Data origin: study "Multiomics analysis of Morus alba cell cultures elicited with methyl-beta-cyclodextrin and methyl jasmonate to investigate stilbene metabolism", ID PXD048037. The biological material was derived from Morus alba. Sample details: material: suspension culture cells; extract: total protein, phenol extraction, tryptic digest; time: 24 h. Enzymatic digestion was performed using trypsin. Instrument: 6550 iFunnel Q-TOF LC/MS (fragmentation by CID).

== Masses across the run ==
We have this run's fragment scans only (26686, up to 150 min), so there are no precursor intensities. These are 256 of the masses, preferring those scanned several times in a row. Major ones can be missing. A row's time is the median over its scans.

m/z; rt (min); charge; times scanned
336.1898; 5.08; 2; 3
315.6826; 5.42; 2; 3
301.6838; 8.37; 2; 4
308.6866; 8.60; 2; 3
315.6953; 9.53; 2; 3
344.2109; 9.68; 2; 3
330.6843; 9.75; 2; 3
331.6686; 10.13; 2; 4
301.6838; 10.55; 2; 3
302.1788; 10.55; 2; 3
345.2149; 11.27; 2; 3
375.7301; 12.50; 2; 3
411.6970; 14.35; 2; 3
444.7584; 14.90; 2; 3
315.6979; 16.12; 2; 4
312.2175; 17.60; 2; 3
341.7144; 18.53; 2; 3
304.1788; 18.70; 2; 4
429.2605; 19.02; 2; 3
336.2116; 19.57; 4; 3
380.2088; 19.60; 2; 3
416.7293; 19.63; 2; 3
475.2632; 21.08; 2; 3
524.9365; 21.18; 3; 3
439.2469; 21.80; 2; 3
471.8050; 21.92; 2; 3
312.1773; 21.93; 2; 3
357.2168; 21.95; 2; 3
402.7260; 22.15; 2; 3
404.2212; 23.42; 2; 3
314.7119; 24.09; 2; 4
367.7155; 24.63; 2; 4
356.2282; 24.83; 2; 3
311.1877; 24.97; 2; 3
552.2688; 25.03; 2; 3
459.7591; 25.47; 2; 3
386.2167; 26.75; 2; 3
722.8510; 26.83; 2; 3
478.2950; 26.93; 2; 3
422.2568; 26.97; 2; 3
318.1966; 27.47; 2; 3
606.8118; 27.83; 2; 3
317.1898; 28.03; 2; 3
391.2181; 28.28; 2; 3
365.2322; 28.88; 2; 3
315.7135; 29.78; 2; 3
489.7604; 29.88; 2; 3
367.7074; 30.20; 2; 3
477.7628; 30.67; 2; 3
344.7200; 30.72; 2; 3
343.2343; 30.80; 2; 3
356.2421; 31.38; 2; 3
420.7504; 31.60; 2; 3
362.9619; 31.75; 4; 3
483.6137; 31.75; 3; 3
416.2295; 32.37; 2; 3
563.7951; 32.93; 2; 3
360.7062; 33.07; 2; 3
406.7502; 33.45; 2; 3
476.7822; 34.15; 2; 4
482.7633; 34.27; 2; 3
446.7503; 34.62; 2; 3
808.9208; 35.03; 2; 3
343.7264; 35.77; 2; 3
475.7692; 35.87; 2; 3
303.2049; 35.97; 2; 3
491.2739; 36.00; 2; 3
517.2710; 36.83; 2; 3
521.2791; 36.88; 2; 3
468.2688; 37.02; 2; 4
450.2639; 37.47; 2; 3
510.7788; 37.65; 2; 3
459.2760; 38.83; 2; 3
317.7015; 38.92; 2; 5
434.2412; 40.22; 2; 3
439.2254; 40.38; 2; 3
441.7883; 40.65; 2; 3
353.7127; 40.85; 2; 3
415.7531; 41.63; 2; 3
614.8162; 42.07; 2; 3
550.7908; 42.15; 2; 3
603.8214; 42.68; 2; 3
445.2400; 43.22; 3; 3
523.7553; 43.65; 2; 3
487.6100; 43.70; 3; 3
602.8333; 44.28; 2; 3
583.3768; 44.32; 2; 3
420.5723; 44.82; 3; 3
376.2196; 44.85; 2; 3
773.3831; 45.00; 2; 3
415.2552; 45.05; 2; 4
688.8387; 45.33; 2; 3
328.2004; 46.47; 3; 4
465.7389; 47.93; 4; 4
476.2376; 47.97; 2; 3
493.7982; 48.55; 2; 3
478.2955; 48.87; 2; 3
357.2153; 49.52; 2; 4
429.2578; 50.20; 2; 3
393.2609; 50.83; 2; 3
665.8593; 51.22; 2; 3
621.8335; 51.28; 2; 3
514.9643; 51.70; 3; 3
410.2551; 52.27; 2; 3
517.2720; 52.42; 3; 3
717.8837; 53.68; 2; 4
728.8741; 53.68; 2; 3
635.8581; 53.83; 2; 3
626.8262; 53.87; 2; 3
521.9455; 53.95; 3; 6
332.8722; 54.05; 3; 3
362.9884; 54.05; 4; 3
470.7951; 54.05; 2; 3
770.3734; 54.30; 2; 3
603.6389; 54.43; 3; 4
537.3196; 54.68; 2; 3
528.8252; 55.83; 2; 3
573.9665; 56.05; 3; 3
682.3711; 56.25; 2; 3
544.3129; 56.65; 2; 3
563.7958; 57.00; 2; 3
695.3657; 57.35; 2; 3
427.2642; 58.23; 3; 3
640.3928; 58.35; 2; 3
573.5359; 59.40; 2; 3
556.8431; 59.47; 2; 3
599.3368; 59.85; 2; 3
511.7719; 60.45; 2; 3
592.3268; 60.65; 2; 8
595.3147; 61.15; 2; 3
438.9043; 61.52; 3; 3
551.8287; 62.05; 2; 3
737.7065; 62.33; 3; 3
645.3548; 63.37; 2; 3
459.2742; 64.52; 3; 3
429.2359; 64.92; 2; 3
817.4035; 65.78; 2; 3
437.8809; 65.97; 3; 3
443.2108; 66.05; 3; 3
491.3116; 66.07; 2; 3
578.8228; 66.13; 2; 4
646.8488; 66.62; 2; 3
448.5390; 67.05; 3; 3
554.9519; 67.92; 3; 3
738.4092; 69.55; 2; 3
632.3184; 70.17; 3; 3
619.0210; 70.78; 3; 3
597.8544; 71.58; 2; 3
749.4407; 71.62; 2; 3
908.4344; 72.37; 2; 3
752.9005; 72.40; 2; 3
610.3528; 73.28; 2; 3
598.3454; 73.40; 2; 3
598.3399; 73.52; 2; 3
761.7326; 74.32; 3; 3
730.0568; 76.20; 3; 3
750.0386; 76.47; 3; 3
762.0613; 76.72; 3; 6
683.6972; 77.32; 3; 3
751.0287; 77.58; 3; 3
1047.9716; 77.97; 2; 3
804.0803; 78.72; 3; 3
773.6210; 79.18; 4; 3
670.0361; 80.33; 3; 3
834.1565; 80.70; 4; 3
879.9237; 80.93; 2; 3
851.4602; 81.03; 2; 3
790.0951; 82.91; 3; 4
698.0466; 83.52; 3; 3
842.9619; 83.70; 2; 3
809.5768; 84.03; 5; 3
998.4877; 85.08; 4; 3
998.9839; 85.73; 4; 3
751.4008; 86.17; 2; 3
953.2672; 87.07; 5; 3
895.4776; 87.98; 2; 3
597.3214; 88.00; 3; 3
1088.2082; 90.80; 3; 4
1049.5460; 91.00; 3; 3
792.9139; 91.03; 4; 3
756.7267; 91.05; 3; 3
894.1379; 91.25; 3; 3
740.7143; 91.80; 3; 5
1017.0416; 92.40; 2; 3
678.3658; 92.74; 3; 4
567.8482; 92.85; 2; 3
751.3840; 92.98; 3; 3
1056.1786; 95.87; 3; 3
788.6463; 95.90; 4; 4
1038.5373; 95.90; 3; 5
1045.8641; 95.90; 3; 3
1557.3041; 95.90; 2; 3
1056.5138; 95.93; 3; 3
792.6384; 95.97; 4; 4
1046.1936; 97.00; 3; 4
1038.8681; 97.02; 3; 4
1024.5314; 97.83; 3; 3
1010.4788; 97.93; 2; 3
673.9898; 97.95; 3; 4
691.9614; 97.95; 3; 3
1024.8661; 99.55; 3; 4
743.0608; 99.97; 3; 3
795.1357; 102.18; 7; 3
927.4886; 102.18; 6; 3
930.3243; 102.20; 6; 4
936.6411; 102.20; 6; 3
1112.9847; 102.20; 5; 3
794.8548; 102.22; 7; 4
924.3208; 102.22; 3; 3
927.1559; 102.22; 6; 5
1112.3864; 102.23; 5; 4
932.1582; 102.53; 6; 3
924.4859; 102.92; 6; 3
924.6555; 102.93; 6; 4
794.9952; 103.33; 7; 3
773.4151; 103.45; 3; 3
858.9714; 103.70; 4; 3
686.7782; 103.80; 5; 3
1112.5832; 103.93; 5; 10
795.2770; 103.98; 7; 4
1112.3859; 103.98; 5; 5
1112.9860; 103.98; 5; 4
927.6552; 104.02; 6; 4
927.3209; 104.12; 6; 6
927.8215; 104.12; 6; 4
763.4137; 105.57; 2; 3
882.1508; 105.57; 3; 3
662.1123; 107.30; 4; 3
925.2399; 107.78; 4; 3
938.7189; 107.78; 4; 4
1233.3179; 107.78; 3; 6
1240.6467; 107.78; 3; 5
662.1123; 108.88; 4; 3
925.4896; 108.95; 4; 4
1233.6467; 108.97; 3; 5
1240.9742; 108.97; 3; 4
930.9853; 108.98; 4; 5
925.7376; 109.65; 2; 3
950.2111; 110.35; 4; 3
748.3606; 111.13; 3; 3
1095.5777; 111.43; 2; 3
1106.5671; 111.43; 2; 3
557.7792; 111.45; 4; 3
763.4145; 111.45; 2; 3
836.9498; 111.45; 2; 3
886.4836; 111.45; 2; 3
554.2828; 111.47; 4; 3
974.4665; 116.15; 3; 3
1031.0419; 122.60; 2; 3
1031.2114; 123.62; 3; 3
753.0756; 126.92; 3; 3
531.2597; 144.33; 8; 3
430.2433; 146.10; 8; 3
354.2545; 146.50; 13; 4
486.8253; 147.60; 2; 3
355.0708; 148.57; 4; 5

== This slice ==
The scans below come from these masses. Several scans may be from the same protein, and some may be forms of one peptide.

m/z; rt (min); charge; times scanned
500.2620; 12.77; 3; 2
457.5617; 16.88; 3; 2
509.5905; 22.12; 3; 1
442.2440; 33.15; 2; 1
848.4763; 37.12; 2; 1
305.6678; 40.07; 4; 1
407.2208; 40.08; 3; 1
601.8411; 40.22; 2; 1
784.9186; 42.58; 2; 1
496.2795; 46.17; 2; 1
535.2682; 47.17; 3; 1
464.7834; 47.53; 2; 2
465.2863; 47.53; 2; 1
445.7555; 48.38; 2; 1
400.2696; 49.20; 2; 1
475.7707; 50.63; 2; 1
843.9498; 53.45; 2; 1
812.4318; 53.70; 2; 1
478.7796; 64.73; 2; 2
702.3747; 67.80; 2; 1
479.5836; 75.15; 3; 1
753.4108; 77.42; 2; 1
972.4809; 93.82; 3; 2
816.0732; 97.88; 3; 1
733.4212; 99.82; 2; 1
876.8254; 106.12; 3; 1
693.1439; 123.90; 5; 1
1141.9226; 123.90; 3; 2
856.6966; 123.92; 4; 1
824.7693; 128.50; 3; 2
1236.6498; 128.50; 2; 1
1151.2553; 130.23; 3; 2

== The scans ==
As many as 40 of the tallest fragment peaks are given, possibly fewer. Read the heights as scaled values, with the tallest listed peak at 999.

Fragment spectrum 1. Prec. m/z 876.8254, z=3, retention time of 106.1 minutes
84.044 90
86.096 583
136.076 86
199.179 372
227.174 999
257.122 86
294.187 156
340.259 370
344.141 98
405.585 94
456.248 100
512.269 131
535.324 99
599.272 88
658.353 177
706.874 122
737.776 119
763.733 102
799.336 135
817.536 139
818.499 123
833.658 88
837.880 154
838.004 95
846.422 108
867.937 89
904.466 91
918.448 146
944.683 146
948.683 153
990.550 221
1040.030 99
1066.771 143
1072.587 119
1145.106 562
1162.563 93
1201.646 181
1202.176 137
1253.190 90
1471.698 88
Suggested sequence: LIIPIESSHLTASYLGDLGLLQFK
Probability correct: 90%
Interpreted peaks:
84.044 90 imm E-18
86.096 583 imm L/I
136.076 86 imm Y
199.179 372 a2
227.174 999 b2
257.122 86 n/a
294.187 156 n/a
340.259 370 b3
344.141 98 n/a
405.585 94 n/a
456.248 100 n/a
512.269 131 n/a
535.324 99 y4
599.272 88 n/a
658.353 177 n/a
706.874 122 n/a
737.776 119 n/a
763.733 102 y21(3+)
799.336 135 n/a
817.536 139 n/a
818.499 123 y7
833.658 88 n/a
837.880 154 n/a
838.004 95 n/a
846.422 108 n/a
867.937 89 n/a
904.466 91 n/a
918.448 146 n/a
944.683 146 n/a
948.683 153 n/a
990.550 221 b9
1040.030 99 y19(2+)
1066.771 143 n/a
1072.587 119 n/a
1145.106 562 y21(2+)
1162.563 93 n/a
1201.646 181 y22(2+)
1202.176 137 n/a
1253.190 90 n/a
1471.698 88 n/a

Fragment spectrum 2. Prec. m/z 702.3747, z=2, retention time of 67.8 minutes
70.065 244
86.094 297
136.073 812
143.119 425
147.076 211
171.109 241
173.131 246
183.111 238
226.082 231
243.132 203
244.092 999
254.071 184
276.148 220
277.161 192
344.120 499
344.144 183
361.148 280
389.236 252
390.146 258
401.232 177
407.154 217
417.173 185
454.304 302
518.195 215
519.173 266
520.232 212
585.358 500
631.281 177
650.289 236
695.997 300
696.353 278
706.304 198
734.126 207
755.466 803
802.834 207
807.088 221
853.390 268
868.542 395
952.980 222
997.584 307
Suggested sequence: ENYELGLPVIEK
Probability correct: 99%
Interpreted peaks:
70.065 244 imm P
86.094 297 imm L/I
136.073 812 imm Y
143.119 425 n/a
147.076 211 n/a
171.109 241 n/a
173.131 246 n/a
183.111 238 n/a
226.082 231 b2-18
243.132 203 internal EL
244.092 999 b2
254.071 184 n/a
276.148 220 n/a
277.161 192 n/a
344.120 499 n/a
344.144 183 n/a
361.148 280 n/a
389.236 252 y3
390.146 258 n/a
401.232 177 n/a
407.154 217 b3
417.173 185 n/a
454.304 302 n/a
518.195 215 b4-18
519.173 266 b4-17
520.232 212 n/a
585.358 500 y5
631.281 177 b5-18
650.289 236 n/a
695.997 300 n/a
696.353 278 n/a
706.304 198 b6
734.126 207 n/a
755.466 803 y7
802.834 207 n/a
807.088 221 n/a
853.390 268 n/a
868.542 395 y8
952.980 222 n/a
997.584 307 y9

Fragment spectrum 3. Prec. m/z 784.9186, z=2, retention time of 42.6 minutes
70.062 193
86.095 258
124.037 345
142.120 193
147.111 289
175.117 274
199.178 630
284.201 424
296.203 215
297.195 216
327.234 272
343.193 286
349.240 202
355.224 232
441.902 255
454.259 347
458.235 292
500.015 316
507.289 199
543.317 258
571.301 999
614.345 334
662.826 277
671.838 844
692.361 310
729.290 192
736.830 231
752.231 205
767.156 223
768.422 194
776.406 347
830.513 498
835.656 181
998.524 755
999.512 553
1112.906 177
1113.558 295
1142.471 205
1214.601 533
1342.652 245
Suggested sequence: IIGATN(deam)PAESAPGTIR
Probability correct: 85%
Interpreted peaks:
70.062 193 n/a
86.095 258 imm L/I
124.037 345 n/a
142.120 193 n/a
147.111 289 n/a
175.117 274 y1
199.178 630 a2
284.201 424 b3
296.203 215 n/a
297.195 216 n/a
327.234 272 n/a
343.193 286 n/a
349.240 202 n/a
355.224 232 n/a
441.902 255 n/a
454.259 347 n/a
458.235 292 n/a
500.015 316 n/a
507.289 199 n/a
543.317 258 y5
571.301 999 b6
614.345 334 n/a
662.826 277 y14-18(2+)
671.838 844 y14(2+)
692.361 310 n/a
729.290 192 n/a
736.830 231 n/a
752.231 205 n/a
767.156 223 n/a
768.422 194 n/a
776.406 347 parent-17(2+)
830.513 498 n/a
835.656 181 n/a
998.524 755 y10
999.512 553 n/a
1112.906 177 n/a
1113.558 295 y11
1142.471 205 n/a
1214.601 533 y12
1342.652 245 y14

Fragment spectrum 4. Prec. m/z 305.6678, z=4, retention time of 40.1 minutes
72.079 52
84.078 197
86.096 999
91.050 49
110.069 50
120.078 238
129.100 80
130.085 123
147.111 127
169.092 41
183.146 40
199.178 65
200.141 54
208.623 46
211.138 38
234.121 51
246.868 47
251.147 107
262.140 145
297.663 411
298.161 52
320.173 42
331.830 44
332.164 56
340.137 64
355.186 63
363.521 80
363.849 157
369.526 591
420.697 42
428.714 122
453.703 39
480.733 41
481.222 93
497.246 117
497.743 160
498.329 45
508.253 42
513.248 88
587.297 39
Suggested sequence: LIHFDGKFDK
Probability correct: 99%
Interpreted peaks:
72.079 52 n/a
84.078 197 n/a
86.096 999 imm L/I
91.050 49 n/a
110.069 50 imm H
120.078 238 imm F
129.100 80 n/a
130.085 123 y1-17
147.111 127 y1
169.092 41 n/a
183.146 40 n/a
199.178 65 a2
200.141 54 n/a
208.623 46 n/a
211.138 38 n/a
234.121 51 n/a
246.868 47 n/a
251.147 107 n/a
262.140 145 y2
297.663 411 y5(2+)
298.161 52 n/a
320.173 42 b8(3+)
331.830 44 y8(3+)
332.164 56 n/a
340.137 64 n/a
355.186 63 y6(2+)
363.521 80 n/a
363.849 157 n/a
369.526 591 y9(3+)
420.697 42 n/a
428.714 122 y7(2+)
453.703 39 n/a
480.733 41 n/a
481.222 93 n/a
497.246 117 y8(2+)
497.743 160 n/a
498.329 45 n/a
508.253 42 n/a
513.248 88 internal IHFD
587.297 39 n/a

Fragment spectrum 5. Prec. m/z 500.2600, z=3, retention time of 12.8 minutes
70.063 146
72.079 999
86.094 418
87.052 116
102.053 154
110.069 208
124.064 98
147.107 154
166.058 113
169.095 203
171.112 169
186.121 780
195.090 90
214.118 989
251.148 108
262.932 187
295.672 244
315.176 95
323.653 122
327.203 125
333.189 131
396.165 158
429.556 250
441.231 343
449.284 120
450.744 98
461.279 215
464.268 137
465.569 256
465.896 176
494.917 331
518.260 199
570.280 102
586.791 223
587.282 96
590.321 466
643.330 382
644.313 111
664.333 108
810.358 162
Suggested sequence: NVIHGSDSVESARK
Probability correct: 90%
Interpreted peaks:
70.063 146 n/a
72.079 999 imm V
86.094 418 imm L/I
87.052 116 n/a
102.053 154 n/a
110.069 208 imm H
124.064 98 n/a
147.107 154 n/a
166.058 113 n/a
169.095 203 n/a
171.112 169 n/a
186.121 780 a2
195.090 90 internal HG
214.118 989 b2
251.148 108 n/a
262.932 187 n/a
295.672 244 y5(2+)
315.176 95 internal SAR
323.653 122 n/a
327.203 125 b3
333.189 131 n/a
396.165 158 n/a
429.556 250 n/a
441.231 343 n/a
449.284 120 n/a
450.744 98 n/a
461.279 215 y4
464.268 137 b4
465.569 256 n/a
465.896 176 n/a
494.917 331 n/a
518.260 199 y10(2+)
570.280 102 n/a
586.791 223 y11(2+)
587.282 96 n/a
590.321 466 y5
643.330 382 y12(2+)
644.313 111 n/a
664.333 108 n/a
810.358 162 n/a

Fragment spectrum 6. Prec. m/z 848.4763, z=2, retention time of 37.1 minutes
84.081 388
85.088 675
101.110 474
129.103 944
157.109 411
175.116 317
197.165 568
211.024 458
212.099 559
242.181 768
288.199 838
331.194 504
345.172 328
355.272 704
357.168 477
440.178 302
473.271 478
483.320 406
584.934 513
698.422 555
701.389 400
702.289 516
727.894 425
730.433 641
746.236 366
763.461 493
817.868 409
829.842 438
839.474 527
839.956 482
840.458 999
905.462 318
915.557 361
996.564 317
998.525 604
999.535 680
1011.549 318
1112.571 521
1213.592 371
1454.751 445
Relative to scan 3, this peptide measures about 127.12 Da heavier. The peaks in common include that scan's y1 and y10. Shifted by that mass: scan 3's b6 to 698.422 (b7 here).
Suggested sequence: KIIGATNPAESAPGTIR
Probability correct: 99%
Interpreted peaks:
84.081 388 imm K-17
85.088 675 n/a
101.110 474 n/a
129.103 944 n/a
157.109 411 y1-18
175.116 317 y1
197.165 568 n/a
211.024 458 n/a
212.099 559 n/a
242.181 768 n/a
288.199 838 y2
331.194 504 n/a
345.172 328 n/a
355.272 704 b3
357.168 477 n/a
440.178 302 n/a
473.271 478 n/a
483.320 406 b5
584.934 513 n/a
698.422 555 b7
701.389 400 y7
702.289 516 n/a
727.894 425 y15(2+)
730.433 641 n/a
746.236 366 n/a
763.461 493 n/a
817.868 409 n/a
829.842 438 n/a
839.474 527 parent-18(2+)
839.956 482 parent-17(2+)
840.458 999 n/a
905.462 318 n/a
915.557 361 n/a
996.564 317 n/a
998.525 604 y10
999.535 680 y10+i
1011.549 318 n/a
1112.571 521 y11
1213.592 371 n/a
1454.751 445 y15

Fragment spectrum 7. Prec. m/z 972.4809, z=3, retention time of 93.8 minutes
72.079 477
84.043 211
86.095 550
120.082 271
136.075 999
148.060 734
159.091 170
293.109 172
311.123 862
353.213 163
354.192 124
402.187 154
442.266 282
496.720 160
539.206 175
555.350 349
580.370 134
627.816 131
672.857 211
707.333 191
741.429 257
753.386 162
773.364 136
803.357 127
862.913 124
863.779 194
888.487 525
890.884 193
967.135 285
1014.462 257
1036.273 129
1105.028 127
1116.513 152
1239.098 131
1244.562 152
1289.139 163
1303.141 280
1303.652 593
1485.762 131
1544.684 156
Suggested sequence: KEIALWFPEGTVNWQSNAHPWIYE
Probability correct: 90%
Interpreted peaks:
72.079 477 imm V
84.043 211 imm E-18
86.095 550 imm L/I
120.082 271 imm F
136.075 999 imm Y
148.060 734 y1
159.091 170 imm W
293.109 172 y2-18
311.123 862 y2
353.213 163 b3-18
354.192 124 n/a
402.187 154 n/a
442.266 282 b4
496.720 160 n/a
539.206 175 n/a
555.350 349 b5
580.370 134 n/a
627.816 131 n/a
672.857 211 n/a
707.333 191 y5
741.429 257 b6
753.386 162 n/a
773.364 136 n/a
803.357 127 n/a
862.913 124 n/a
863.779 194 n/a
888.487 525 b7
890.884 193 n/a
967.135 285 n/a
1014.462 257 y17(2+)
1036.273 129 n/a
1105.028 127 b19(2+)
1116.513 152 y9
1239.098 131 n/a
1244.562 152 y10
1289.139 163 n/a
1303.141 280 b22(2+)
1303.652 593 b22(2+)+i
1485.762 131 b13
1544.684 156 y12

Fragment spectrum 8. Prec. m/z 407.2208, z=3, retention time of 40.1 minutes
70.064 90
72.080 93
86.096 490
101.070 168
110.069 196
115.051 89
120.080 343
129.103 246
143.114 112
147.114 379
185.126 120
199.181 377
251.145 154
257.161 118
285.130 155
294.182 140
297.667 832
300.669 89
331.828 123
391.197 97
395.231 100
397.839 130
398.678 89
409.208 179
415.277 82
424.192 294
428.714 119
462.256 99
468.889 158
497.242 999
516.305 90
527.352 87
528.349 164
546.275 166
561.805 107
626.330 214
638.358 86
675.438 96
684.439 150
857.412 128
The same neutral mass as scan 4, in a different charge state and at about the same time. Recurring here: scan 4's y1, y5(2+), y7(2+), y8(2+) and y8(3+).
Suggested sequence: LIHFDGKFDK
Probability correct: 99%
Interpreted peaks:
70.064 90 n/a
72.080 93 n/a
86.096 490 imm L/I
101.070 168 n/a
110.069 196 imm H
115.051 89 n/a
120.080 343 imm F
129.103 246 y1-18
143.114 112 n/a
147.114 379 y1
185.126 120 n/a
199.181 377 a2
251.145 154 n/a
257.161 118 n/a
285.130 155 n/a
294.182 140 n/a
297.667 832 y5(2+)
300.669 89 n/a
331.828 123 y8(3+)
391.197 97 y3-18
395.231 100 n/a
397.839 130 n/a
398.678 89 n/a
409.208 179 y3
415.277 82 n/a
424.192 294 n/a
428.714 119 y7(2+)
462.256 99 n/a
468.889 158 n/a
497.242 999 y8(2+)
516.305 90 n/a
527.352 87 n/a
528.349 164 n/a
546.275 166 n/a
561.805 107 n/a
626.330 214 b5
638.358 86 n/a
675.438 96 n/a
684.439 150 n/a
857.412 128 n/a

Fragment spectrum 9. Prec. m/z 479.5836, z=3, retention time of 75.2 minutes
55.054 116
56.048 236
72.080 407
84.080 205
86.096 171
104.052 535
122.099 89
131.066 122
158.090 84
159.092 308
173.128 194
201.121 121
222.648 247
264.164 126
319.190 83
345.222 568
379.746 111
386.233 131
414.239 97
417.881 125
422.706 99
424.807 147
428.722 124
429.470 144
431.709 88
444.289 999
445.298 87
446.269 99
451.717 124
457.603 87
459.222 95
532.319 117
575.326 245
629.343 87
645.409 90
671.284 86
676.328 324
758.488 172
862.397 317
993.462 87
Suggested sequence: KGEVFDWMVGIR
Probability correct: 99%
Interpreted peaks:
55.054 116 n/a
56.048 236 n/a
72.080 407 imm V
84.080 205 imm K-17
86.096 171 imm L/I
104.052 535 imm M
122.099 89 n/a
131.066 122 n/a
158.090 84 b3(2+)
159.092 308 imm W
173.128 194 n/a
201.121 121 n/a
222.648 247 y4(2+)
264.164 126 n/a
319.190 83 n/a
345.222 568 y3
379.746 111 n/a
386.233 131 n/a
414.239 97 b4
417.881 125 n/a
422.706 99 b7-18(2+)
424.807 147 n/a
428.722 124 n/a
429.470 144 n/a
431.709 88 b7(2+)
444.289 999 y4
445.298 87 n/a
446.269 99 n/a
451.717 124 n/a
457.603 87 n/a
459.222 95 n/a
532.319 117 n/a
575.326 245 y5
629.343 87 n/a
645.409 90 n/a
671.284 86 n/a
676.328 324 b6
758.488 172 n/a
862.397 317 b7
993.462 87 b8

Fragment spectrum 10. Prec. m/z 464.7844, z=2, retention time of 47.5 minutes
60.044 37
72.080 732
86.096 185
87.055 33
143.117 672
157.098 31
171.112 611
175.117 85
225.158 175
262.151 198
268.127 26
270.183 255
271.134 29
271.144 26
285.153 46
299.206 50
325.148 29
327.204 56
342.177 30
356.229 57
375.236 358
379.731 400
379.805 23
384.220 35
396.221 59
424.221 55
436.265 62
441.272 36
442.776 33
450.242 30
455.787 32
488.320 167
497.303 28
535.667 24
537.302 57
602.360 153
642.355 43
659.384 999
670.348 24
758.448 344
Suggested sequence: GLVGNIISR
Probability correct: 99%
Interpreted peaks:
60.044 37 imm S
72.080 732 imm V
86.096 185 imm L/I
87.055 33 imm N
143.117 672 a2
157.098 31 internal VG
171.112 611 b2
175.117 85 y1
225.158 175 n/a
262.151 198 y2
268.127 26 n/a
270.183 255 b3
271.134 29 n/a
271.144 26 n/a
285.153 46 internal GNI
299.206 50 a4
325.148 29 n/a
327.204 56 b4
342.177 30 n/a
356.229 57 n/a
375.236 358 y3
379.731 400 y7(2+)
379.805 23 n/a
384.220 35 n/a
396.221 59 n/a
424.221 55 b5-17
436.265 62 y8(2+)
441.272 36 n/a
442.776 33 n/a
450.242 30 n/a
455.787 32 n/a
488.320 167 y4
497.303 28 n/a
535.667 24 n/a
537.302 57 b6-17
602.360 153 y5
642.355 43 y6-17
659.384 999 y6
670.348 24 n/a
758.448 344 y7

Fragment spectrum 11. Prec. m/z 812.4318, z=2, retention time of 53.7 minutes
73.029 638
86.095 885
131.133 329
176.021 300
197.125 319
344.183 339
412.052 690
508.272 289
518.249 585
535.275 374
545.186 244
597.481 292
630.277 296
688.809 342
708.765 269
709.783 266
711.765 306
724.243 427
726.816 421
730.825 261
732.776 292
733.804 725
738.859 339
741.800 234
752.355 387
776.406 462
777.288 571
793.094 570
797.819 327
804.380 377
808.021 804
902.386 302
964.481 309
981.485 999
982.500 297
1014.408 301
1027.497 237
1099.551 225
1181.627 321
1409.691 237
Suggested sequence: LTEVTVSDKLESFR
Probability correct: 60%
Interpreted peaks:
73.029 638 n/a
86.095 885 imm L/I
131.133 329 n/a
176.021 300 n/a
197.125 319 b2-18
344.183 339 b3
412.052 690 n/a
508.272 289 n/a
518.249 585 n/a
535.275 374 n/a
545.186 244 n/a
597.481 292 n/a
630.277 296 n/a
688.809 342 n/a
708.765 269 n/a
709.783 266 n/a
711.765 306 n/a
724.243 427 n/a
726.816 421 n/a
730.825 261 n/a
732.776 292 n/a
733.804 725 n/a
738.859 339 n/a
741.800 234 n/a
752.355 387 n/a
776.406 462 n/a
777.288 571 n/a
793.094 570 n/a
797.819 327 n/a
804.380 377 n/a
808.021 804 n/a
902.386 302 n/a
964.481 309 y8-17
981.485 999 y8
982.500 297 n/a
1014.408 301 n/a
1027.497 237 n/a
1099.551 225 n/a
1181.627 321 y10
1409.691 237 n/a

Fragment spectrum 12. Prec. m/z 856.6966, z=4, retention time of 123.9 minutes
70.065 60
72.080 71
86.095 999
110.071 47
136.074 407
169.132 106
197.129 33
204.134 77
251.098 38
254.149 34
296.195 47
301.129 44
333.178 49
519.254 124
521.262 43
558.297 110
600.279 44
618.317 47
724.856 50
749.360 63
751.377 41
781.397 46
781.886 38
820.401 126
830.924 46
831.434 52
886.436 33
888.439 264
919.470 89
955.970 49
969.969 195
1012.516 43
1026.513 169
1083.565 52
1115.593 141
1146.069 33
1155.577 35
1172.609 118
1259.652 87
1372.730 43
Suggested sequence: HYADLSAKPFFNGLVDYIISGPVVAMVWEGK
Probability correct: 99%
Interpreted peaks:
70.065 60 imm P
72.080 71 imm V
86.095 999 imm L/I
110.071 47 imm H
136.074 407 imm Y
169.132 106 internal PV-28
197.129 33 internal PV
204.134 77 y2
251.098 38 n/a
254.149 34 internal GPV
296.195 47 internal PVV
301.129 44 b2
333.178 49 y3
519.254 124 y4
521.262 43 b14(3+)
558.297 110 y10(2+)
600.279 44 b5
618.317 47 y5
724.856 50 b13(2+)
749.360 63 y6
751.377 41 b20(3+)
781.397 46 b14(2+)
781.886 38 n/a
820.401 126 y7
830.924 46 b15(2+)
831.434 52 n/a
886.436 33 b8
888.439 264 b16(2+)
919.470 89 y8
955.970 49 n/a
969.969 195 b17(2+)
1012.516 43 n/a
1026.513 169 b18(2+)
1083.565 52 n/a
1115.593 141 y10
1146.069 33 b21-18(2+)
1155.577 35 y11-17
1172.609 118 y11
1259.652 87 y12
1372.730 43 y13

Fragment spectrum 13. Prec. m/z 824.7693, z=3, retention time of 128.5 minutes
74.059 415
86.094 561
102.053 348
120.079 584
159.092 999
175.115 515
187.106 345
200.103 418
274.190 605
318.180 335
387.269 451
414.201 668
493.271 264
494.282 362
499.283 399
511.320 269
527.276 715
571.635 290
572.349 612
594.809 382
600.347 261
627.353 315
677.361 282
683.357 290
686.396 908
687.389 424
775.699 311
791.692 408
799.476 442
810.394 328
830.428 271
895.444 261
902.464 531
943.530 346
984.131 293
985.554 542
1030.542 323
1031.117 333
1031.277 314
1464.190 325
Suggested sequence: DVAQLVGFLATDAGEWINGQIVR
Probability correct: 90%
Interpreted peaks:
74.059 415 imm T
86.094 561 imm L/I
102.053 348 imm E
120.079 584 imm F
159.092 999 imm W
175.115 515 n/a
187.106 345 a2
200.103 418 internal AQ
274.190 605 y2
318.180 335 internal GFL
387.269 451 y3
414.201 668 b4
493.271 264 n/a
494.282 362 n/a
499.283 399 a5
511.320 269 n/a
527.276 715 b5
571.635 290 n/a
572.349 612 y5
594.809 382 n/a
600.347 261 n/a
627.353 315 n/a
677.361 282 n/a
683.357 290 n/a
686.396 908 y6
687.389 424 n/a
775.699 311 n/a
791.692 408 n/a
799.476 442 y7
810.394 328 n/a
830.428 271 b8
895.444 261 n/a
902.464 531 n/a
943.530 346 b9
984.131 293 n/a
985.554 542 y8
1030.542 323 n/a
1031.117 333 n/a
1031.277 314 n/a
1464.190 325 n/a

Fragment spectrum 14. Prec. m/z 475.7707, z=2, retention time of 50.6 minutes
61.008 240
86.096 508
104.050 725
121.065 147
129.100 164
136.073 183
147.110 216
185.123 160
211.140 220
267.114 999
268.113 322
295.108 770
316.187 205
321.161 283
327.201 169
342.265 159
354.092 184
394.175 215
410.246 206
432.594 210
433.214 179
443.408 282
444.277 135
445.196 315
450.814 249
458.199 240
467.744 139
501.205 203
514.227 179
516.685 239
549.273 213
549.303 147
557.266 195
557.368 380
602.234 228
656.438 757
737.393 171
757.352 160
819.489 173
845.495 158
Suggested sequence: MYVLKPIS
Probability correct: 99%
Interpreted peaks:
61.008 240 n/a
86.096 508 imm L/I
104.050 725 imm M
121.065 147 n/a
129.100 164 n/a
136.073 183 imm Y
147.110 216 n/a
185.123 160 n/a
211.140 220 n/a
267.114 999 a2
268.113 322 n/a
295.108 770 b2
316.187 205 y3
321.161 283 n/a
327.201 169 n/a
342.265 159 n/a
354.092 184 n/a
394.175 215 b3
410.246 206 y7(2+)
432.594 210 n/a
433.214 179 n/a
443.408 282 n/a
444.277 135 y4
445.196 315 n/a
450.814 249 n/a
458.199 240 n/a
467.744 139 n/a
501.205 203 n/a
514.227 179 n/a
516.685 239 n/a
549.273 213 n/a
549.303 147 n/a
557.266 195 n/a
557.368 380 y5
602.234 228 n/a
656.438 757 y6
737.393 171 n/a
757.352 160 n/a
819.489 173 y7
845.495 158 b7

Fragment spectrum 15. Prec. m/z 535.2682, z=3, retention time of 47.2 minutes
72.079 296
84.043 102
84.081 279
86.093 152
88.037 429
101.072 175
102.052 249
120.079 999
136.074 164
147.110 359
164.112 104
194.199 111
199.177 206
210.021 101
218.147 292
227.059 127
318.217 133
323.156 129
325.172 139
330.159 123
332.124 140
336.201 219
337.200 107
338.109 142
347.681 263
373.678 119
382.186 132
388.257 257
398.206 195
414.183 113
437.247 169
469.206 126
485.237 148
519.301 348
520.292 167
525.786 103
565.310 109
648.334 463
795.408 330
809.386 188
Suggested sequence: none found

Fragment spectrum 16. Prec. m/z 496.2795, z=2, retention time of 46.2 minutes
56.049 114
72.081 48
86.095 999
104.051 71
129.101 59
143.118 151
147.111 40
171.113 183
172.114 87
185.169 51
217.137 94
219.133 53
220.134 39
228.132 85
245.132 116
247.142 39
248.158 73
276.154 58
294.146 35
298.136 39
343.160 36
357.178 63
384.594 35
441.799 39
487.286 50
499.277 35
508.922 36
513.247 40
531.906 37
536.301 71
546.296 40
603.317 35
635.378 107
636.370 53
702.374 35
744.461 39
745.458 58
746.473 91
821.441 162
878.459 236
Suggested sequence: AVGLDFLT(fo)K
Probability correct: 90%
Interpreted peaks:
56.049 114 n/a
72.081 48 imm V
86.095 999 imm L/I
104.051 71 n/a
129.101 59 y1-18
143.118 151 a2
147.111 40 y1
171.113 183 b2
172.114 87 n/a
185.169 51 n/a
217.137 94 n/a
219.133 53 n/a
220.134 39 n/a
228.132 85 b3
245.132 116 n/a
247.142 39 n/a
248.158 73 n/a
276.154 58 y2
294.146 35 n/a
298.136 39 n/a
343.160 36 n/a
357.178 63 n/a
384.594 35 n/a
441.799 39 n/a
487.286 50 n/a
499.277 35 n/a
508.922 36 n/a
513.247 40 n/a
531.906 37 n/a
536.301 71 y4
546.296 40 n/a
603.317 35 b6
635.378 107 n/a
636.370 53 n/a
702.374 35 n/a
744.461 39 n/a
745.458 58 n/a
746.473 91 n/a
821.441 162 y7
878.459 236 n/a

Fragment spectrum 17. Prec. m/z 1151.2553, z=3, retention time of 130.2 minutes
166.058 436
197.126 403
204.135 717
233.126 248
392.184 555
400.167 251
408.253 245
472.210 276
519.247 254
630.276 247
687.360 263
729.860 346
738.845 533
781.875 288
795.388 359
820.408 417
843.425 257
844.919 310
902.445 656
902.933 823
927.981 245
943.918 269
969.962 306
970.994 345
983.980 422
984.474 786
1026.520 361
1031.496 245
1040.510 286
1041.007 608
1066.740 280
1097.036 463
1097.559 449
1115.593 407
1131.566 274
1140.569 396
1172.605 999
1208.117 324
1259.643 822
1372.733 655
Suggested sequence: no peptide assigned

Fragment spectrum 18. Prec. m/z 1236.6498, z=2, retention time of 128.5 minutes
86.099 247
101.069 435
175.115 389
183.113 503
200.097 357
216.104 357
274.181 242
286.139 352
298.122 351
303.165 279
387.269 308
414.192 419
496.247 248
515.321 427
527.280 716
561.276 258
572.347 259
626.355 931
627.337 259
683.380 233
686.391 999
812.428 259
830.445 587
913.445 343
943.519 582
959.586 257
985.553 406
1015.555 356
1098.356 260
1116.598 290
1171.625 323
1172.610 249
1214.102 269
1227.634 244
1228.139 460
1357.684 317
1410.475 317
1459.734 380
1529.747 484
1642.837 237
The same neutral mass as scan 13, at another charge and at about the same time. The peaks in common include scan 13's b4, b5, b8, b9, y3, y5, y6 and y8.
Suggested sequence: DVAQLVGFLATDAGEWINGQIVR
Probability correct: 99%
Interpreted peaks:
86.099 247 imm L/I
101.069 435 n/a
175.115 389 n/a
183.113 503 n/a
200.097 357 n/a
216.104 357 n/a
274.181 242 n/a
286.139 352 b3
298.122 351 n/a
303.165 279 n/a
387.269 308 y3
414.192 419 b4
496.247 248 n/a
515.321 427 y4
527.280 716 b5
561.276 258 n/a
572.347 259 y5
626.355 931 b6
627.337 259 n/a
683.380 233 b7
686.391 999 y6
812.428 259 b8-18
830.445 587 b8
913.445 343 n/a
943.519 582 b9
959.586 257 n/a
985.553 406 y8
1015.555 356 n/a
1098.356 260 n/a
1116.598 290 n/a
1171.625 323 y10
1172.610 249 n/a
1214.102 269 n/a
1227.634 244 parent-18(2+)
1228.139 460 parent-17(2+)
1357.684 317 y12
1410.475 317 n/a
1459.734 380 n/a
1529.747 484 y14
1642.837 237 y15

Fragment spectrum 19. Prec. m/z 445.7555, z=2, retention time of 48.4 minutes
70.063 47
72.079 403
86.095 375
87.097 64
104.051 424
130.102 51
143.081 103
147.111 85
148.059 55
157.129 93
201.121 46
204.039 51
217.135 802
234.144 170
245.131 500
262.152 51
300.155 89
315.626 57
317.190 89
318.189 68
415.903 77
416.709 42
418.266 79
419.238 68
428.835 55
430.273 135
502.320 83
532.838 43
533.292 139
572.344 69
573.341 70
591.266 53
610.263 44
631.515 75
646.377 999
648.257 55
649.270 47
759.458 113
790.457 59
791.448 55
Suggested sequence: MILDAISK
Probability correct: 99%
Interpreted peaks:
70.063 47 n/a
72.079 403 n/a
86.095 375 imm L/I
87.097 64 n/a
104.051 424 imm M
130.102 51 n/a
143.081 103 n/a
147.111 85 y1
148.059 55 n/a
157.129 93 n/a
201.121 46 y4-17(2+)
204.039 51 n/a
217.135 802 a2
234.144 170 y2
245.131 500 b2
262.152 51 n/a
300.155 89 internal LDA
315.626 57 n/a
317.190 89 n/a
318.189 68 n/a
415.903 77 n/a
416.709 42 n/a
418.266 79 y4
419.238 68 n/a
428.835 55 n/a
430.273 135 n/a
502.320 83 n/a
532.838 43 n/a
533.292 139 y5
572.344 69 n/a
573.341 70 n/a
591.266 53 n/a
610.263 44 n/a
631.515 75 n/a
646.377 999 y6
648.257 55 n/a
649.270 47 n/a
759.458 113 y7
790.457 59 n/a
791.448 55 n/a

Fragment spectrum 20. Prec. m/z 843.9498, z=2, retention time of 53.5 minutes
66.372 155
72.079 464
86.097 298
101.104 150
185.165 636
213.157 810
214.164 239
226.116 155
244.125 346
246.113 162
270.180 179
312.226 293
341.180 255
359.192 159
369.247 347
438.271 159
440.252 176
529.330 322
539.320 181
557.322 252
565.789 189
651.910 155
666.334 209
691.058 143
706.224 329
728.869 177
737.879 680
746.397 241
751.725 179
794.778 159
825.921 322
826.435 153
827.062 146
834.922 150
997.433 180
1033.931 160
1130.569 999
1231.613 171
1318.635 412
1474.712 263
Suggested sequence: LVVGSTPASELTVEER
Probability correct: 90%
Interpreted peaks:
66.372 155 n/a
72.079 464 imm V
86.097 298 imm L/I
101.104 150 n/a
185.165 636 a2
213.157 810 b2
214.164 239 n/a
226.116 155 n/a
244.125 346 n/a
246.113 162 n/a
270.180 179 n/a
312.226 293 b3
341.180 255 n/a
359.192 159 n/a
369.247 347 b4
438.271 159 b5-18
440.252 176 n/a
529.330 322 a6
539.320 181 b6-18
557.322 252 b6
565.789 189 y10(2+)
651.910 155 n/a
666.334 209 n/a
691.058 143 n/a
706.224 329 n/a
728.869 177 y14-18(2+)
737.879 680 y14(2+)
746.397 241 y6
751.725 179 n/a
794.778 159 n/a
825.921 322 n/a
826.435 153 n/a
827.062 146 n/a
834.922 150 parent-18(2+)
997.433 180 n/a
1033.931 160 n/a
1130.569 999 y10
1231.613 171 y11
1318.635 412 y12
1474.712 263 y14

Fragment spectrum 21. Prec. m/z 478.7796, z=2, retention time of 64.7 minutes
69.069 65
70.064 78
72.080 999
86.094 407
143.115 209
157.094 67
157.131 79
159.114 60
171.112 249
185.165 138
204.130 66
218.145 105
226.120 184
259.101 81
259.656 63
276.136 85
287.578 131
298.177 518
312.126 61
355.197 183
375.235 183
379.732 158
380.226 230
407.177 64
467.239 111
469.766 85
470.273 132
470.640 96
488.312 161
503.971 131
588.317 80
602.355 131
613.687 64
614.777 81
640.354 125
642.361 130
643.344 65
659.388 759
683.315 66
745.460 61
Compared with scan 10, this peptide measures about 27.99 Da heavier. Recurring here: that scan's y3, y4, y5, y6 and y7(2+). Shifted by that mass: that scan's b3 to 298.177, b4 to 355.197.
Suggested sequence: (fo)-GLVGNIISR
Probability correct: 80%
Interpreted peaks:
69.069 65 n/a
70.064 78 n/a
72.080 999 imm V
86.094 407 imm L/I
143.115 209 n/a
157.094 67 n/a
157.131 79 n/a
159.114 60 n/a
171.112 249 a2
185.165 138 n/a
204.130 66 n/a
218.145 105 n/a
226.120 184 n/a
259.101 81 n/a
259.656 63 n/a
276.136 85 n/a
287.578 131 n/a
298.177 518 b3
312.126 61 n/a
355.197 183 b4
375.235 183 y3
379.732 158 y7(2+)
380.226 230 n/a
407.177 64 n/a
467.239 111 n/a
469.766 85 parent-18(2+)
470.273 132 parent-17(2+)
470.640 96 n/a
488.312 161 y4
503.971 131 n/a
588.317 80 n/a
602.355 131 y5
613.687 64 n/a
614.777 81 n/a
640.354 125 n/a
642.361 130 y6-17
643.344 65 n/a
659.388 759 y6
683.315 66 n/a
745.460 61 n/a

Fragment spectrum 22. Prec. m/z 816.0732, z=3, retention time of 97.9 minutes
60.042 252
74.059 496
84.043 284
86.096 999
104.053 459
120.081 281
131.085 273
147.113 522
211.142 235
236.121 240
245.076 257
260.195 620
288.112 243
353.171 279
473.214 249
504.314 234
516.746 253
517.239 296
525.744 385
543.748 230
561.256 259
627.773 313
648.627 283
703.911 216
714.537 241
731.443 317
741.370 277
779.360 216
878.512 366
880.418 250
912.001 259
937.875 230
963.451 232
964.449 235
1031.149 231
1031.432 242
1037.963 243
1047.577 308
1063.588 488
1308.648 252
Suggested sequence: HPWNIMTTSADEGQFLNMLLK
Probability correct: 90%
Interpreted peaks:
60.042 252 n/a
74.059 496 y1(2+)
84.043 284 imm E-18
86.096 999 imm L/I
104.053 459 imm M
120.081 281 imm F
131.085 273 n/a
147.113 522 y1
211.142 235 n/a
236.121 240 n/a
245.076 257 internal DE
260.195 620 y2
288.112 243 n/a
353.171 279 n/a
473.214 249 n/a
504.314 234 y4
516.746 253 n/a
517.239 296 b4-18
525.744 385 b9-18(2+)
543.748 230 n/a
561.256 259 b10-18(2+)
627.773 313 b11(2+)
648.627 283 n/a
703.911 216 n/a
714.537 241 n/a
731.443 317 y6
741.370 277 n/a
779.360 216 b6
878.512 366 y7
880.418 250 b7
912.001 259 n/a
937.875 230 n/a
963.451 232 b8-18
964.449 235 b8-17
1031.149 231 n/a
1031.432 242 n/a
1037.963 243 n/a
1047.577 308 n/a
1063.588 488 y9
1308.648 252 n/a

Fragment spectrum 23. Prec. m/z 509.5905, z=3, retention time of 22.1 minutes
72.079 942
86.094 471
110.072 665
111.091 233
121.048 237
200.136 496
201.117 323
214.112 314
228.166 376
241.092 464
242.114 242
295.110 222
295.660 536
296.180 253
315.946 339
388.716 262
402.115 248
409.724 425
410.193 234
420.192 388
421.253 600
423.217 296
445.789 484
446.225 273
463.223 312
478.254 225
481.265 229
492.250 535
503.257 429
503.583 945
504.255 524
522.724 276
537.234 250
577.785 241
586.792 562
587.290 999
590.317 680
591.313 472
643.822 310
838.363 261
Relative to scan 5, the neutral mass is about 27.99 Da heavier. Recurring here: scan 5's y5 and y11(2+). Moved by the same mass: scan 5's b2 to 242.114, b4 to 492.250.
Suggested sequence: (fo)-NVIHGSDSVESARK
Probability correct: 65%
Interpreted peaks:
72.079 942 imm V
86.094 471 imm L/I
110.072 665 imm H
111.091 233 n/a
121.048 237 n/a
200.136 496 n/a
201.117 323 n/a
214.112 314 n/a
228.166 376 n/a
241.092 464 n/a
242.114 242 b2
295.110 222 n/a
295.660 536 y5(2+)
296.180 253 n/a
315.946 339 n/a
388.716 262 y7(2+)
402.115 248 n/a
409.724 425 n/a
410.193 234 n/a
420.192 388 n/a
421.253 600 n/a
423.217 296 n/a
445.789 484 n/a
446.225 273 y8(2+)
463.223 312 n/a
478.254 225 n/a
481.265 229 n/a
492.250 535 b4
503.257 429 n/a
503.583 945 parent-18(3+)
504.255 524 n/a
522.724 276 n/a
537.234 250 n/a
577.785 241 y11-18(2+)
586.792 562 y11(2+)
587.290 999 n/a
590.317 680 y5
591.313 472 n/a
643.822 310 n/a
838.363 261 b8

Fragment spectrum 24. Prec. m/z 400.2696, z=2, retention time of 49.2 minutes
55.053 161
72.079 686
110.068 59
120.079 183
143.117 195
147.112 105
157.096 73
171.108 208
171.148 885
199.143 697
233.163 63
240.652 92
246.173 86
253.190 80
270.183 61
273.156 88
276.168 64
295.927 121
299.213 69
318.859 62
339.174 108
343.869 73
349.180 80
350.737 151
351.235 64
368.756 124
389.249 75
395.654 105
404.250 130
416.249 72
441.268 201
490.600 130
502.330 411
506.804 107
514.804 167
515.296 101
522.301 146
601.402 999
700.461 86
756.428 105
Suggested sequence: VVVLTLR
Probability correct: 35%
Interpreted peaks:
55.053 161 n/a
72.079 686 imm V
110.068 59 n/a
120.079 183 n/a
143.117 195 n/a
147.112 105 n/a
157.096 73 n/a
171.108 208 n/a
171.148 885 a2
199.143 697 b2
233.163 63 n/a
240.652 92 n/a
246.173 86 n/a
253.190 80 n/a
270.183 61 n/a
273.156 88 n/a
276.168 64 n/a
295.927 121 n/a
299.213 69 n/a
318.859 62 n/a
339.174 108 n/a
343.869 73 n/a
349.180 80 n/a
350.737 151 y6(2+)
351.235 64 n/a
368.756 124 n/a
389.249 75 y3
395.654 105 n/a
404.250 130 n/a
416.249 72 n/a
441.268 201 n/a
490.600 130 n/a
502.330 411 y4
506.804 107 n/a
514.804 167 n/a
515.296 101 n/a
522.301 146 n/a
601.402 999 y5
700.461 86 y6
756.428 105 n/a

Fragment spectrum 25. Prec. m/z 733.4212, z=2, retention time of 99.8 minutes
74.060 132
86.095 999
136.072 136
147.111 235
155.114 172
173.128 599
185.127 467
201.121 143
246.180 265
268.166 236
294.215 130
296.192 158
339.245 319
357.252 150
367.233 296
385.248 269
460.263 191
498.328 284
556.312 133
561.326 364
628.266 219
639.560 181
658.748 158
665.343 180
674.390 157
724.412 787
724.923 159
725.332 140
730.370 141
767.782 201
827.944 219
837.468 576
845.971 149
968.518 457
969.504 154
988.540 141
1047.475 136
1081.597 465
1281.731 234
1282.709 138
Suggested sequence: IATVLMYLTDVVK
Probability correct: 99%
Interpreted peaks:
74.060 132 imm T
86.095 999 imm L/I
136.072 136 n/a
147.111 235 y1
155.114 172 n/a
173.128 599 n/a
185.127 467 b2
201.121 143 n/a
246.180 265 y2
268.166 236 b3-18
294.215 130 n/a
296.192 158 n/a
339.245 319 n/a
357.252 150 a4
367.233 296 b4-18
385.248 269 b4
460.263 191 n/a
498.328 284 b5
556.312 133 n/a
561.326 364 y5
628.266 219 n/a
639.560 181 n/a
658.748 158 n/a
665.343 180 n/a
674.390 157 n/a
724.412 787 parent-18(2+)
724.923 159 n/a
725.332 140 n/a
730.370 141 n/a
767.782 201 n/a
827.944 219 n/a
837.468 576 y7
845.971 149 n/a
968.518 457 y8
969.504 154 n/a
988.540 141 b9-18
1047.475 136 n/a
1081.597 465 y9
1281.731 234 y11
1282.709 138 n/a

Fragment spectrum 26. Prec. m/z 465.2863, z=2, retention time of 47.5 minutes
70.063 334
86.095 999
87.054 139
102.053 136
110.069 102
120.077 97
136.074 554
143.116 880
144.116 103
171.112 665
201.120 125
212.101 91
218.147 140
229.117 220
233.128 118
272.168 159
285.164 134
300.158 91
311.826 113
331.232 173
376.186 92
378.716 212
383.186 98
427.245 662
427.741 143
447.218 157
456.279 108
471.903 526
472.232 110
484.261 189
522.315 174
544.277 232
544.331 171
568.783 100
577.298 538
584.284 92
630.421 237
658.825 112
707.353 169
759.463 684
Suggested sequence: GIESIVIAK
Probability correct: 95%
Interpreted peaks:
70.063 334 n/a
86.095 999 imm L/I
87.054 139 n/a
102.053 136 n/a
110.069 102 n/a
120.077 97 n/a
136.074 554 n/a
143.116 880 a2
144.116 103 n/a
171.112 665 b2
201.120 125 y2-17
212.101 91 n/a
218.147 140 y2
229.117 220 n/a
233.128 118 n/a
272.168 159 n/a
285.164 134 n/a
300.158 91 b3
311.826 113 n/a
331.232 173 y3
376.186 92 n/a
378.716 212 n/a
383.186 98 n/a
427.245 662 n/a
427.741 143 n/a
447.218 157 n/a
456.279 108 parent-18(2+)
471.903 526 n/a
472.232 110 n/a
484.261 189 n/a
522.315 174 n/a
544.277 232 n/a
544.331 171 n/a
568.783 100 n/a
577.298 538 n/a
584.284 92 n/a
630.421 237 y6
658.825 112 n/a
707.353 169 n/a
759.463 684 y7

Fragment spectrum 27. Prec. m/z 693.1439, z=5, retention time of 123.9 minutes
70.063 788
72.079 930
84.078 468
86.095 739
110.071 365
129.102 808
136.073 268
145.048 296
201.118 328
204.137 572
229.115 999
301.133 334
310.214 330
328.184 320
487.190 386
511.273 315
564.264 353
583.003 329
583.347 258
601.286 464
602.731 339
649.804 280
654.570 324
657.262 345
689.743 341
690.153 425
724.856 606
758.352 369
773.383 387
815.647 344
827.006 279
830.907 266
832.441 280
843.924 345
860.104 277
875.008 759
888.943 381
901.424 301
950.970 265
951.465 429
Suggested sequence: HYADLSAKPFFNGLVDYIISGPVVAMVWEGK and a calcium ion in place of two protons (+37.947 Da), position not fixed by the fragments
Probability correct: 40%
Interpreted peaks:
70.063 788 imm P
72.079 930 imm V
84.078 468 n/a
86.095 739 imm L/I
110.071 365 imm H
129.102 808 y1-18
136.073 268 imm Y
145.048 296 n/a
201.118 328 n/a
204.137 572 y2
229.115 999 n/a
301.133 334 b2
310.214 330 n/a
328.184 320 n/a
487.190 386 b4
511.273 315 n/a
564.264 353 n/a
583.003 329 n/a
583.347 258 n/a
601.286 464 n/a
602.731 339 n/a
649.804 280 n/a
654.570 324 n/a
657.262 345 n/a
689.743 341 parent-17(5+)
690.153 425 n/a
724.856 606 b13(2+)
758.352 369 b7
773.383 387 n/a
815.647 344 n/a
827.006 279 n/a
830.907 266 n/a
832.441 280 n/a
843.924 345 y15(2+)
860.104 277 n/a
875.008 759 n/a
888.943 381 n/a
901.424 301 y16(2+)
950.970 265 y17(2+)
951.465 429 y17(2+)+i

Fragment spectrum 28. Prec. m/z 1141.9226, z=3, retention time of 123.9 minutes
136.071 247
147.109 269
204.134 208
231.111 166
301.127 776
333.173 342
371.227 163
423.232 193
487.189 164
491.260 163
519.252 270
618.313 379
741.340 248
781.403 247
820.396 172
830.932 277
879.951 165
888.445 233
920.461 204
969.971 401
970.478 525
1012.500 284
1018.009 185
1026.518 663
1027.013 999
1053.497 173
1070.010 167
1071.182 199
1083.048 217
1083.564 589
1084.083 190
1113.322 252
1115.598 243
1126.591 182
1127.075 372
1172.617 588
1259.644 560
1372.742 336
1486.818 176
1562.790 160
The same neutral mass as scan 12, in a different charge state and at about the same time. The peaks in common include that scan's y3, y4, y5, y7, y10, y11, y12 and y13.
Suggested sequence: HYADLSAKPFFNGLVDYIISGPVVAMVWEGK
Probability correct: 99%
Interpreted peaks:
136.071 247 n/a
147.109 269 n/a
204.134 208 y2
231.111 166 n/a
301.127 776 b2
333.173 342 y3
371.227 163 internal IISG
423.232 193 n/a
487.189 164 b4
491.260 163 n/a
519.252 270 y4
618.313 379 y5
741.340 248 n/a
781.403 247 b14(2+)
820.396 172 y7
830.932 277 b15(2+)
879.951 165 n/a
888.445 233 b16(2+)
920.461 204 n/a
969.971 401 b17(2+)
970.478 525 b17(2+)+i
1012.500 284 n/a
1018.009 185 b18-17(2+)
1026.518 663 b18(2+)
1027.013 999 b18(2+)+i
1053.497 173 n/a
1070.010 167 n/a
1071.182 199 n/a
1083.048 217 b19(2+)
1083.564 589 n/a
1084.083 190 n/a
1113.322 252 n/a
1115.598 243 y10
1126.591 182 b20(2+)
1127.075 372 n/a
1172.617 588 y11
1259.644 560 y12
1372.742 336 y13
1486.818 176 n/a
1562.790 160 n/a

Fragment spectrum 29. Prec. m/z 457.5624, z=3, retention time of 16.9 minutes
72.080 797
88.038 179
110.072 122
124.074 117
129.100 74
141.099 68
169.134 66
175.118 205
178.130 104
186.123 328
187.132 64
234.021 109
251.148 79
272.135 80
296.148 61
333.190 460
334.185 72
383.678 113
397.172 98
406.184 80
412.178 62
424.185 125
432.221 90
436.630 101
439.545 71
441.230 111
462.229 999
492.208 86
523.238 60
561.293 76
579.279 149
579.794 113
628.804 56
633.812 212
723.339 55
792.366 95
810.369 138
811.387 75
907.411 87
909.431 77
Relative to scan 5, the neutral mass is about 128.09 Da lighter. Moved by the same mass, divided by the ion's charge: that scan's y4 to 333.190 (y3 here), y5 to 462.229 (y4 here), y12(2+) to 579.279 (y11(2+) here).
Suggested sequence: NVIHGSDSVESAR
Probability correct: 99%
Interpreted peaks:
72.080 797 imm V
88.038 179 imm D
110.072 122 imm H
124.074 117 n/a
129.100 74 n/a
141.099 68 n/a
169.134 66 n/a
175.118 205 y1
178.130 104 n/a
186.123 328 a2
187.132 64 n/a
234.021 109 n/a
251.148 79 internal IH
272.135 80 n/a
296.148 61 b6-17(2+)
333.190 460 y3
334.185 72 n/a
383.678 113 n/a
397.172 98 b8-17(2+)
406.184 80 n/a
412.178 62 n/a
424.185 125 n/a
432.221 90 n/a
436.630 101 n/a
439.545 71 n/a
441.230 111 n/a
462.229 999 y4
492.208 86 n/a
523.238 60 n/a
561.293 76 y5
579.279 149 y11(2+)
579.794 113 n/a
628.804 56 y12(2+)
633.812 212 n/a
723.339 55 b7
792.366 95 b8-18
810.369 138 b8
811.387 75 n/a
907.411 87 y9
909.431 77 b9

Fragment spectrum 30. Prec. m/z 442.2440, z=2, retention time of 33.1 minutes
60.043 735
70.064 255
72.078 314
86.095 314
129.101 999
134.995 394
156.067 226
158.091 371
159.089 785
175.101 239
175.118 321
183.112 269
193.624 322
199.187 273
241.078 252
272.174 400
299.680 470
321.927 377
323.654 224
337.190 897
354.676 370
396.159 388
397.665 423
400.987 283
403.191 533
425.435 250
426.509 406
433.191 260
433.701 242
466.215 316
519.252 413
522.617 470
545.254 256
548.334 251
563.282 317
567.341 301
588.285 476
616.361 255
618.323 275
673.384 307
Suggested sequence: unassigned

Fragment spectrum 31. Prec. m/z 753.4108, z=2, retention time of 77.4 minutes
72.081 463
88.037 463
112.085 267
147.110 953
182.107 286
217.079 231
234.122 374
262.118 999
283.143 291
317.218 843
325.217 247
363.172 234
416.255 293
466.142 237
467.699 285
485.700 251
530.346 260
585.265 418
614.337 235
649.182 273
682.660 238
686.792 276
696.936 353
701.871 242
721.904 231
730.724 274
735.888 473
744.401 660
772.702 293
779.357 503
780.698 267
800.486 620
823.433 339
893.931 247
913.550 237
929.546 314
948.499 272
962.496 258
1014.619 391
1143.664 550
Suggested sequence: NFTETIELQIGLK
Probability correct: 90%
Interpreted peaks:
72.081 463 n/a
88.037 463 n/a
112.085 267 n/a
147.110 953 n/a
182.107 286 n/a
217.079 231 n/a
234.122 374 a2
262.118 999 b2
283.143 291 n/a
317.218 843 y3
325.217 247 n/a
363.172 234 n/a
416.255 293 n/a
466.142 237 n/a
467.699 285 n/a
485.700 251 n/a
530.346 260 n/a
585.265 418 n/a
614.337 235 n/a
649.182 273 n/a
682.660 238 n/a
686.792 276 n/a
696.936 353 n/a
701.871 242 n/a
721.904 231 n/a
730.724 274 n/a
735.888 473 n/a
744.401 660 parent-18(2+)
772.702 293 n/a
779.357 503 n/a
780.698 267 n/a
800.486 620 y7
823.433 339 n/a
893.931 247 n/a
913.550 237 n/a
929.546 314 n/a
948.499 272 n/a
962.496 258 n/a
1014.619 391 y9
1143.664 550 y10

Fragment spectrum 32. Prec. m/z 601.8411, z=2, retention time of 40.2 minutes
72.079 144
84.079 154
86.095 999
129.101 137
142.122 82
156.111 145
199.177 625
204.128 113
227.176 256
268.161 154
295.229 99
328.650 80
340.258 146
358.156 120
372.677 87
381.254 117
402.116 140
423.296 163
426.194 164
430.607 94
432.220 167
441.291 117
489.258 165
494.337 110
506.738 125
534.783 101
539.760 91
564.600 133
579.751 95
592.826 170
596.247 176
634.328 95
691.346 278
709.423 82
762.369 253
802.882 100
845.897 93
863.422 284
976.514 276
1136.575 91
Suggested sequence: LLLTAGSATAER
Probability correct: 90%
Interpreted peaks:
72.079 144 n/a
84.079 154 n/a
86.095 999 imm L/I
129.101 137 n/a
142.122 82 n/a
156.111 145 n/a
199.177 625 a2
204.128 113 n/a
227.176 256 b2
268.161 154 n/a
295.229 99 n/a
328.650 80 n/a
340.258 146 b3
358.156 120 n/a
372.677 87 n/a
381.254 117 n/a
402.116 140 n/a
423.296 163 b4-18
426.194 164 n/a
430.607 94 n/a
432.220 167 y9(2+)
441.291 117 n/a
489.258 165 n/a
494.337 110 b5-18
506.738 125 n/a
534.783 101 n/a
539.760 91 n/a
564.600 133 n/a
579.751 95 n/a
592.826 170 parent-18(2+)
596.247 176 n/a
634.328 95 y6
691.346 278 y7
709.423 82 b8-18
762.369 253 y8
802.882 100 n/a
845.897 93 n/a
863.422 284 y9
976.514 276 y10
1136.575 91 n/a

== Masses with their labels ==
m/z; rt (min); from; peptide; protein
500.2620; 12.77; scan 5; NVIHGSDSVESARK; Nucleoside diphosphate kinase (W9SL33)
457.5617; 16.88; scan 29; NVIHGSDSVESAR; Nucleoside diphosphate kinase (W9SL33)
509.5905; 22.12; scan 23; (fo)-NVIHGSDSVESARK (uncertain); Nucleoside diphosphate kinase (W9SL33), if the peptide is right
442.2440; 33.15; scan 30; no label; -
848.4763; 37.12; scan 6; KIIGATNPAESAPGTIR; Nucleoside diphosphate kinase (W9SL33)
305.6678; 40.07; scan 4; LIHFDGKFDK; Protein disulfide-isomerase (W9RV77)
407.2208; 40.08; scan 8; LIHFDGKFDK; Protein disulfide-isomerase (W9RV77)
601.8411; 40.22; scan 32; LLLTAGSATAER; UVR domain-containing protein (W9QY16)
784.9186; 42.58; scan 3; IIGATN(deam)PAESAPGTIR; Nucleoside diphosphate kinase (W9SL33)
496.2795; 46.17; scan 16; AVGLDFLT(fo)K; D-cysteine desulfhydrase (W9QZC4)
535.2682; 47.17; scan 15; no label; -
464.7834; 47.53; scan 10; GLVGNIISR; Nucleoside diphosphate kinase (W9SL33)
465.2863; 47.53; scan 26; GIESIVIAK; Protein disulfide-isomerase (W9RV77)
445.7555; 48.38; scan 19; MILDAISK; Mitochondrial import receptor subunit TOM20 (W9SIJ1)
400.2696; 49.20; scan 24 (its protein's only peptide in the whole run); VVVLTLR (only a guess); V-type proton ATPase subunit H (W9QYJ7), if the peptide is right (rests on one peptide)
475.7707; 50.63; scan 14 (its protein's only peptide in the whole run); MYVLKPIS; Alpha-galactosidase (W9RUB7) (rests on one peptide)
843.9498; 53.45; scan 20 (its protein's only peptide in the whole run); LVVGSTPASELTVEER; 14-3-3-like protein B (W9RQ92) (rests on one peptide)
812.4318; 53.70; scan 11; LTEVTVSDKLESFR (uncertain); Putative Xaa-Pro aminopeptidase P (W9RAY7), if the peptide is right
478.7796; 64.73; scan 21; (fo)-GLVGNIISR (uncertain); Nucleoside diphosphate kinase (W9SL33), if the peptide is right
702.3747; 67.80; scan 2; ENYELGLPVIEK; Caffeoyl-CoA O-methyltransferase (W9S8U4)
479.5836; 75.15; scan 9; KGEVFDWMVGIR; IAA-amino acid hydrolase ILR1-like 4 (W9QMT6)
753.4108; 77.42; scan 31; NFTETIELQIGLK; Ribosomal protein (W9S466)
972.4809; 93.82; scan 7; KEIALWFPEGTVNWQSNAHPWIYE; Nucleoside diphosphate kinase (W9SL33)
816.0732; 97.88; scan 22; HPWNIMTTSADEGQFLNMLLK; Caffeoyl-CoA O-methyltransferase (W9S8U4)
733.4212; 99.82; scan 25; IATVLMYLTDVVK; procollagen-proline 4-dioxygenase (W9SGN4)
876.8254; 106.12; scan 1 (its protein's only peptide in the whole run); LIIPIESSHLTASYLGDLGLLQFK; V-type proton ATPase subunit a (W9R0X8) (rests on one peptide)
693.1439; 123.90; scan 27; HYADLSAKPFFNGLVDYIISGPVVAMVWEGK with a calcium ion in place of two protons (+37.947 Da) (unlocalised) (only a guess); Nucleoside diphosphate kinase (W9SL33), if the peptide is right
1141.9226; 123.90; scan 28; HYADLSAKPFFNGLVDYIISGPVVAMVWEGK; Nucleoside diphosphate kinase (W9SL33)
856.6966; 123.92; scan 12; HYADLSAKPFFNGLVDYIISGPVVAMVWEGK; Nucleoside diphosphate kinase (W9SL33)
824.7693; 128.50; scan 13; DVAQLVGFLATDAGEWINGQIVR; fructose-bisphosphate aldolase (W9RFS1)
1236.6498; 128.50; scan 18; DVAQLVGFLATDAGEWINGQIVR; fructose-bisphosphate aldolase (W9RFS1)
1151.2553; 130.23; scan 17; no label; -

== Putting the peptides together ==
- Scans 2 and 22: 2 peptides of Caffeoyl-CoA O-methyltransferase (L484_027504, W9S8U4, Morus notabilis). These scans cover residues 56-76 and 115-126 of its 247 residues.
- Scans 3, 5, 6, 7, 10, 12, 28 and 29: 7 peptides of Nucleoside diphosphate kinase (L484_001634, W9SL33, Morus notabilis). These scans cover residues 16-24, 48-78, 86-102 and 112-148 of its 148 residues. Scans 21, 23 and 27 may belong here too.
- Scans 4, 8 and 26: 2 peptides of Protein disulfide-isomerase (L484_007658, W9RV77, Morus notabilis). These scans cover residues 284-293 and 483-491 of its 583 residues.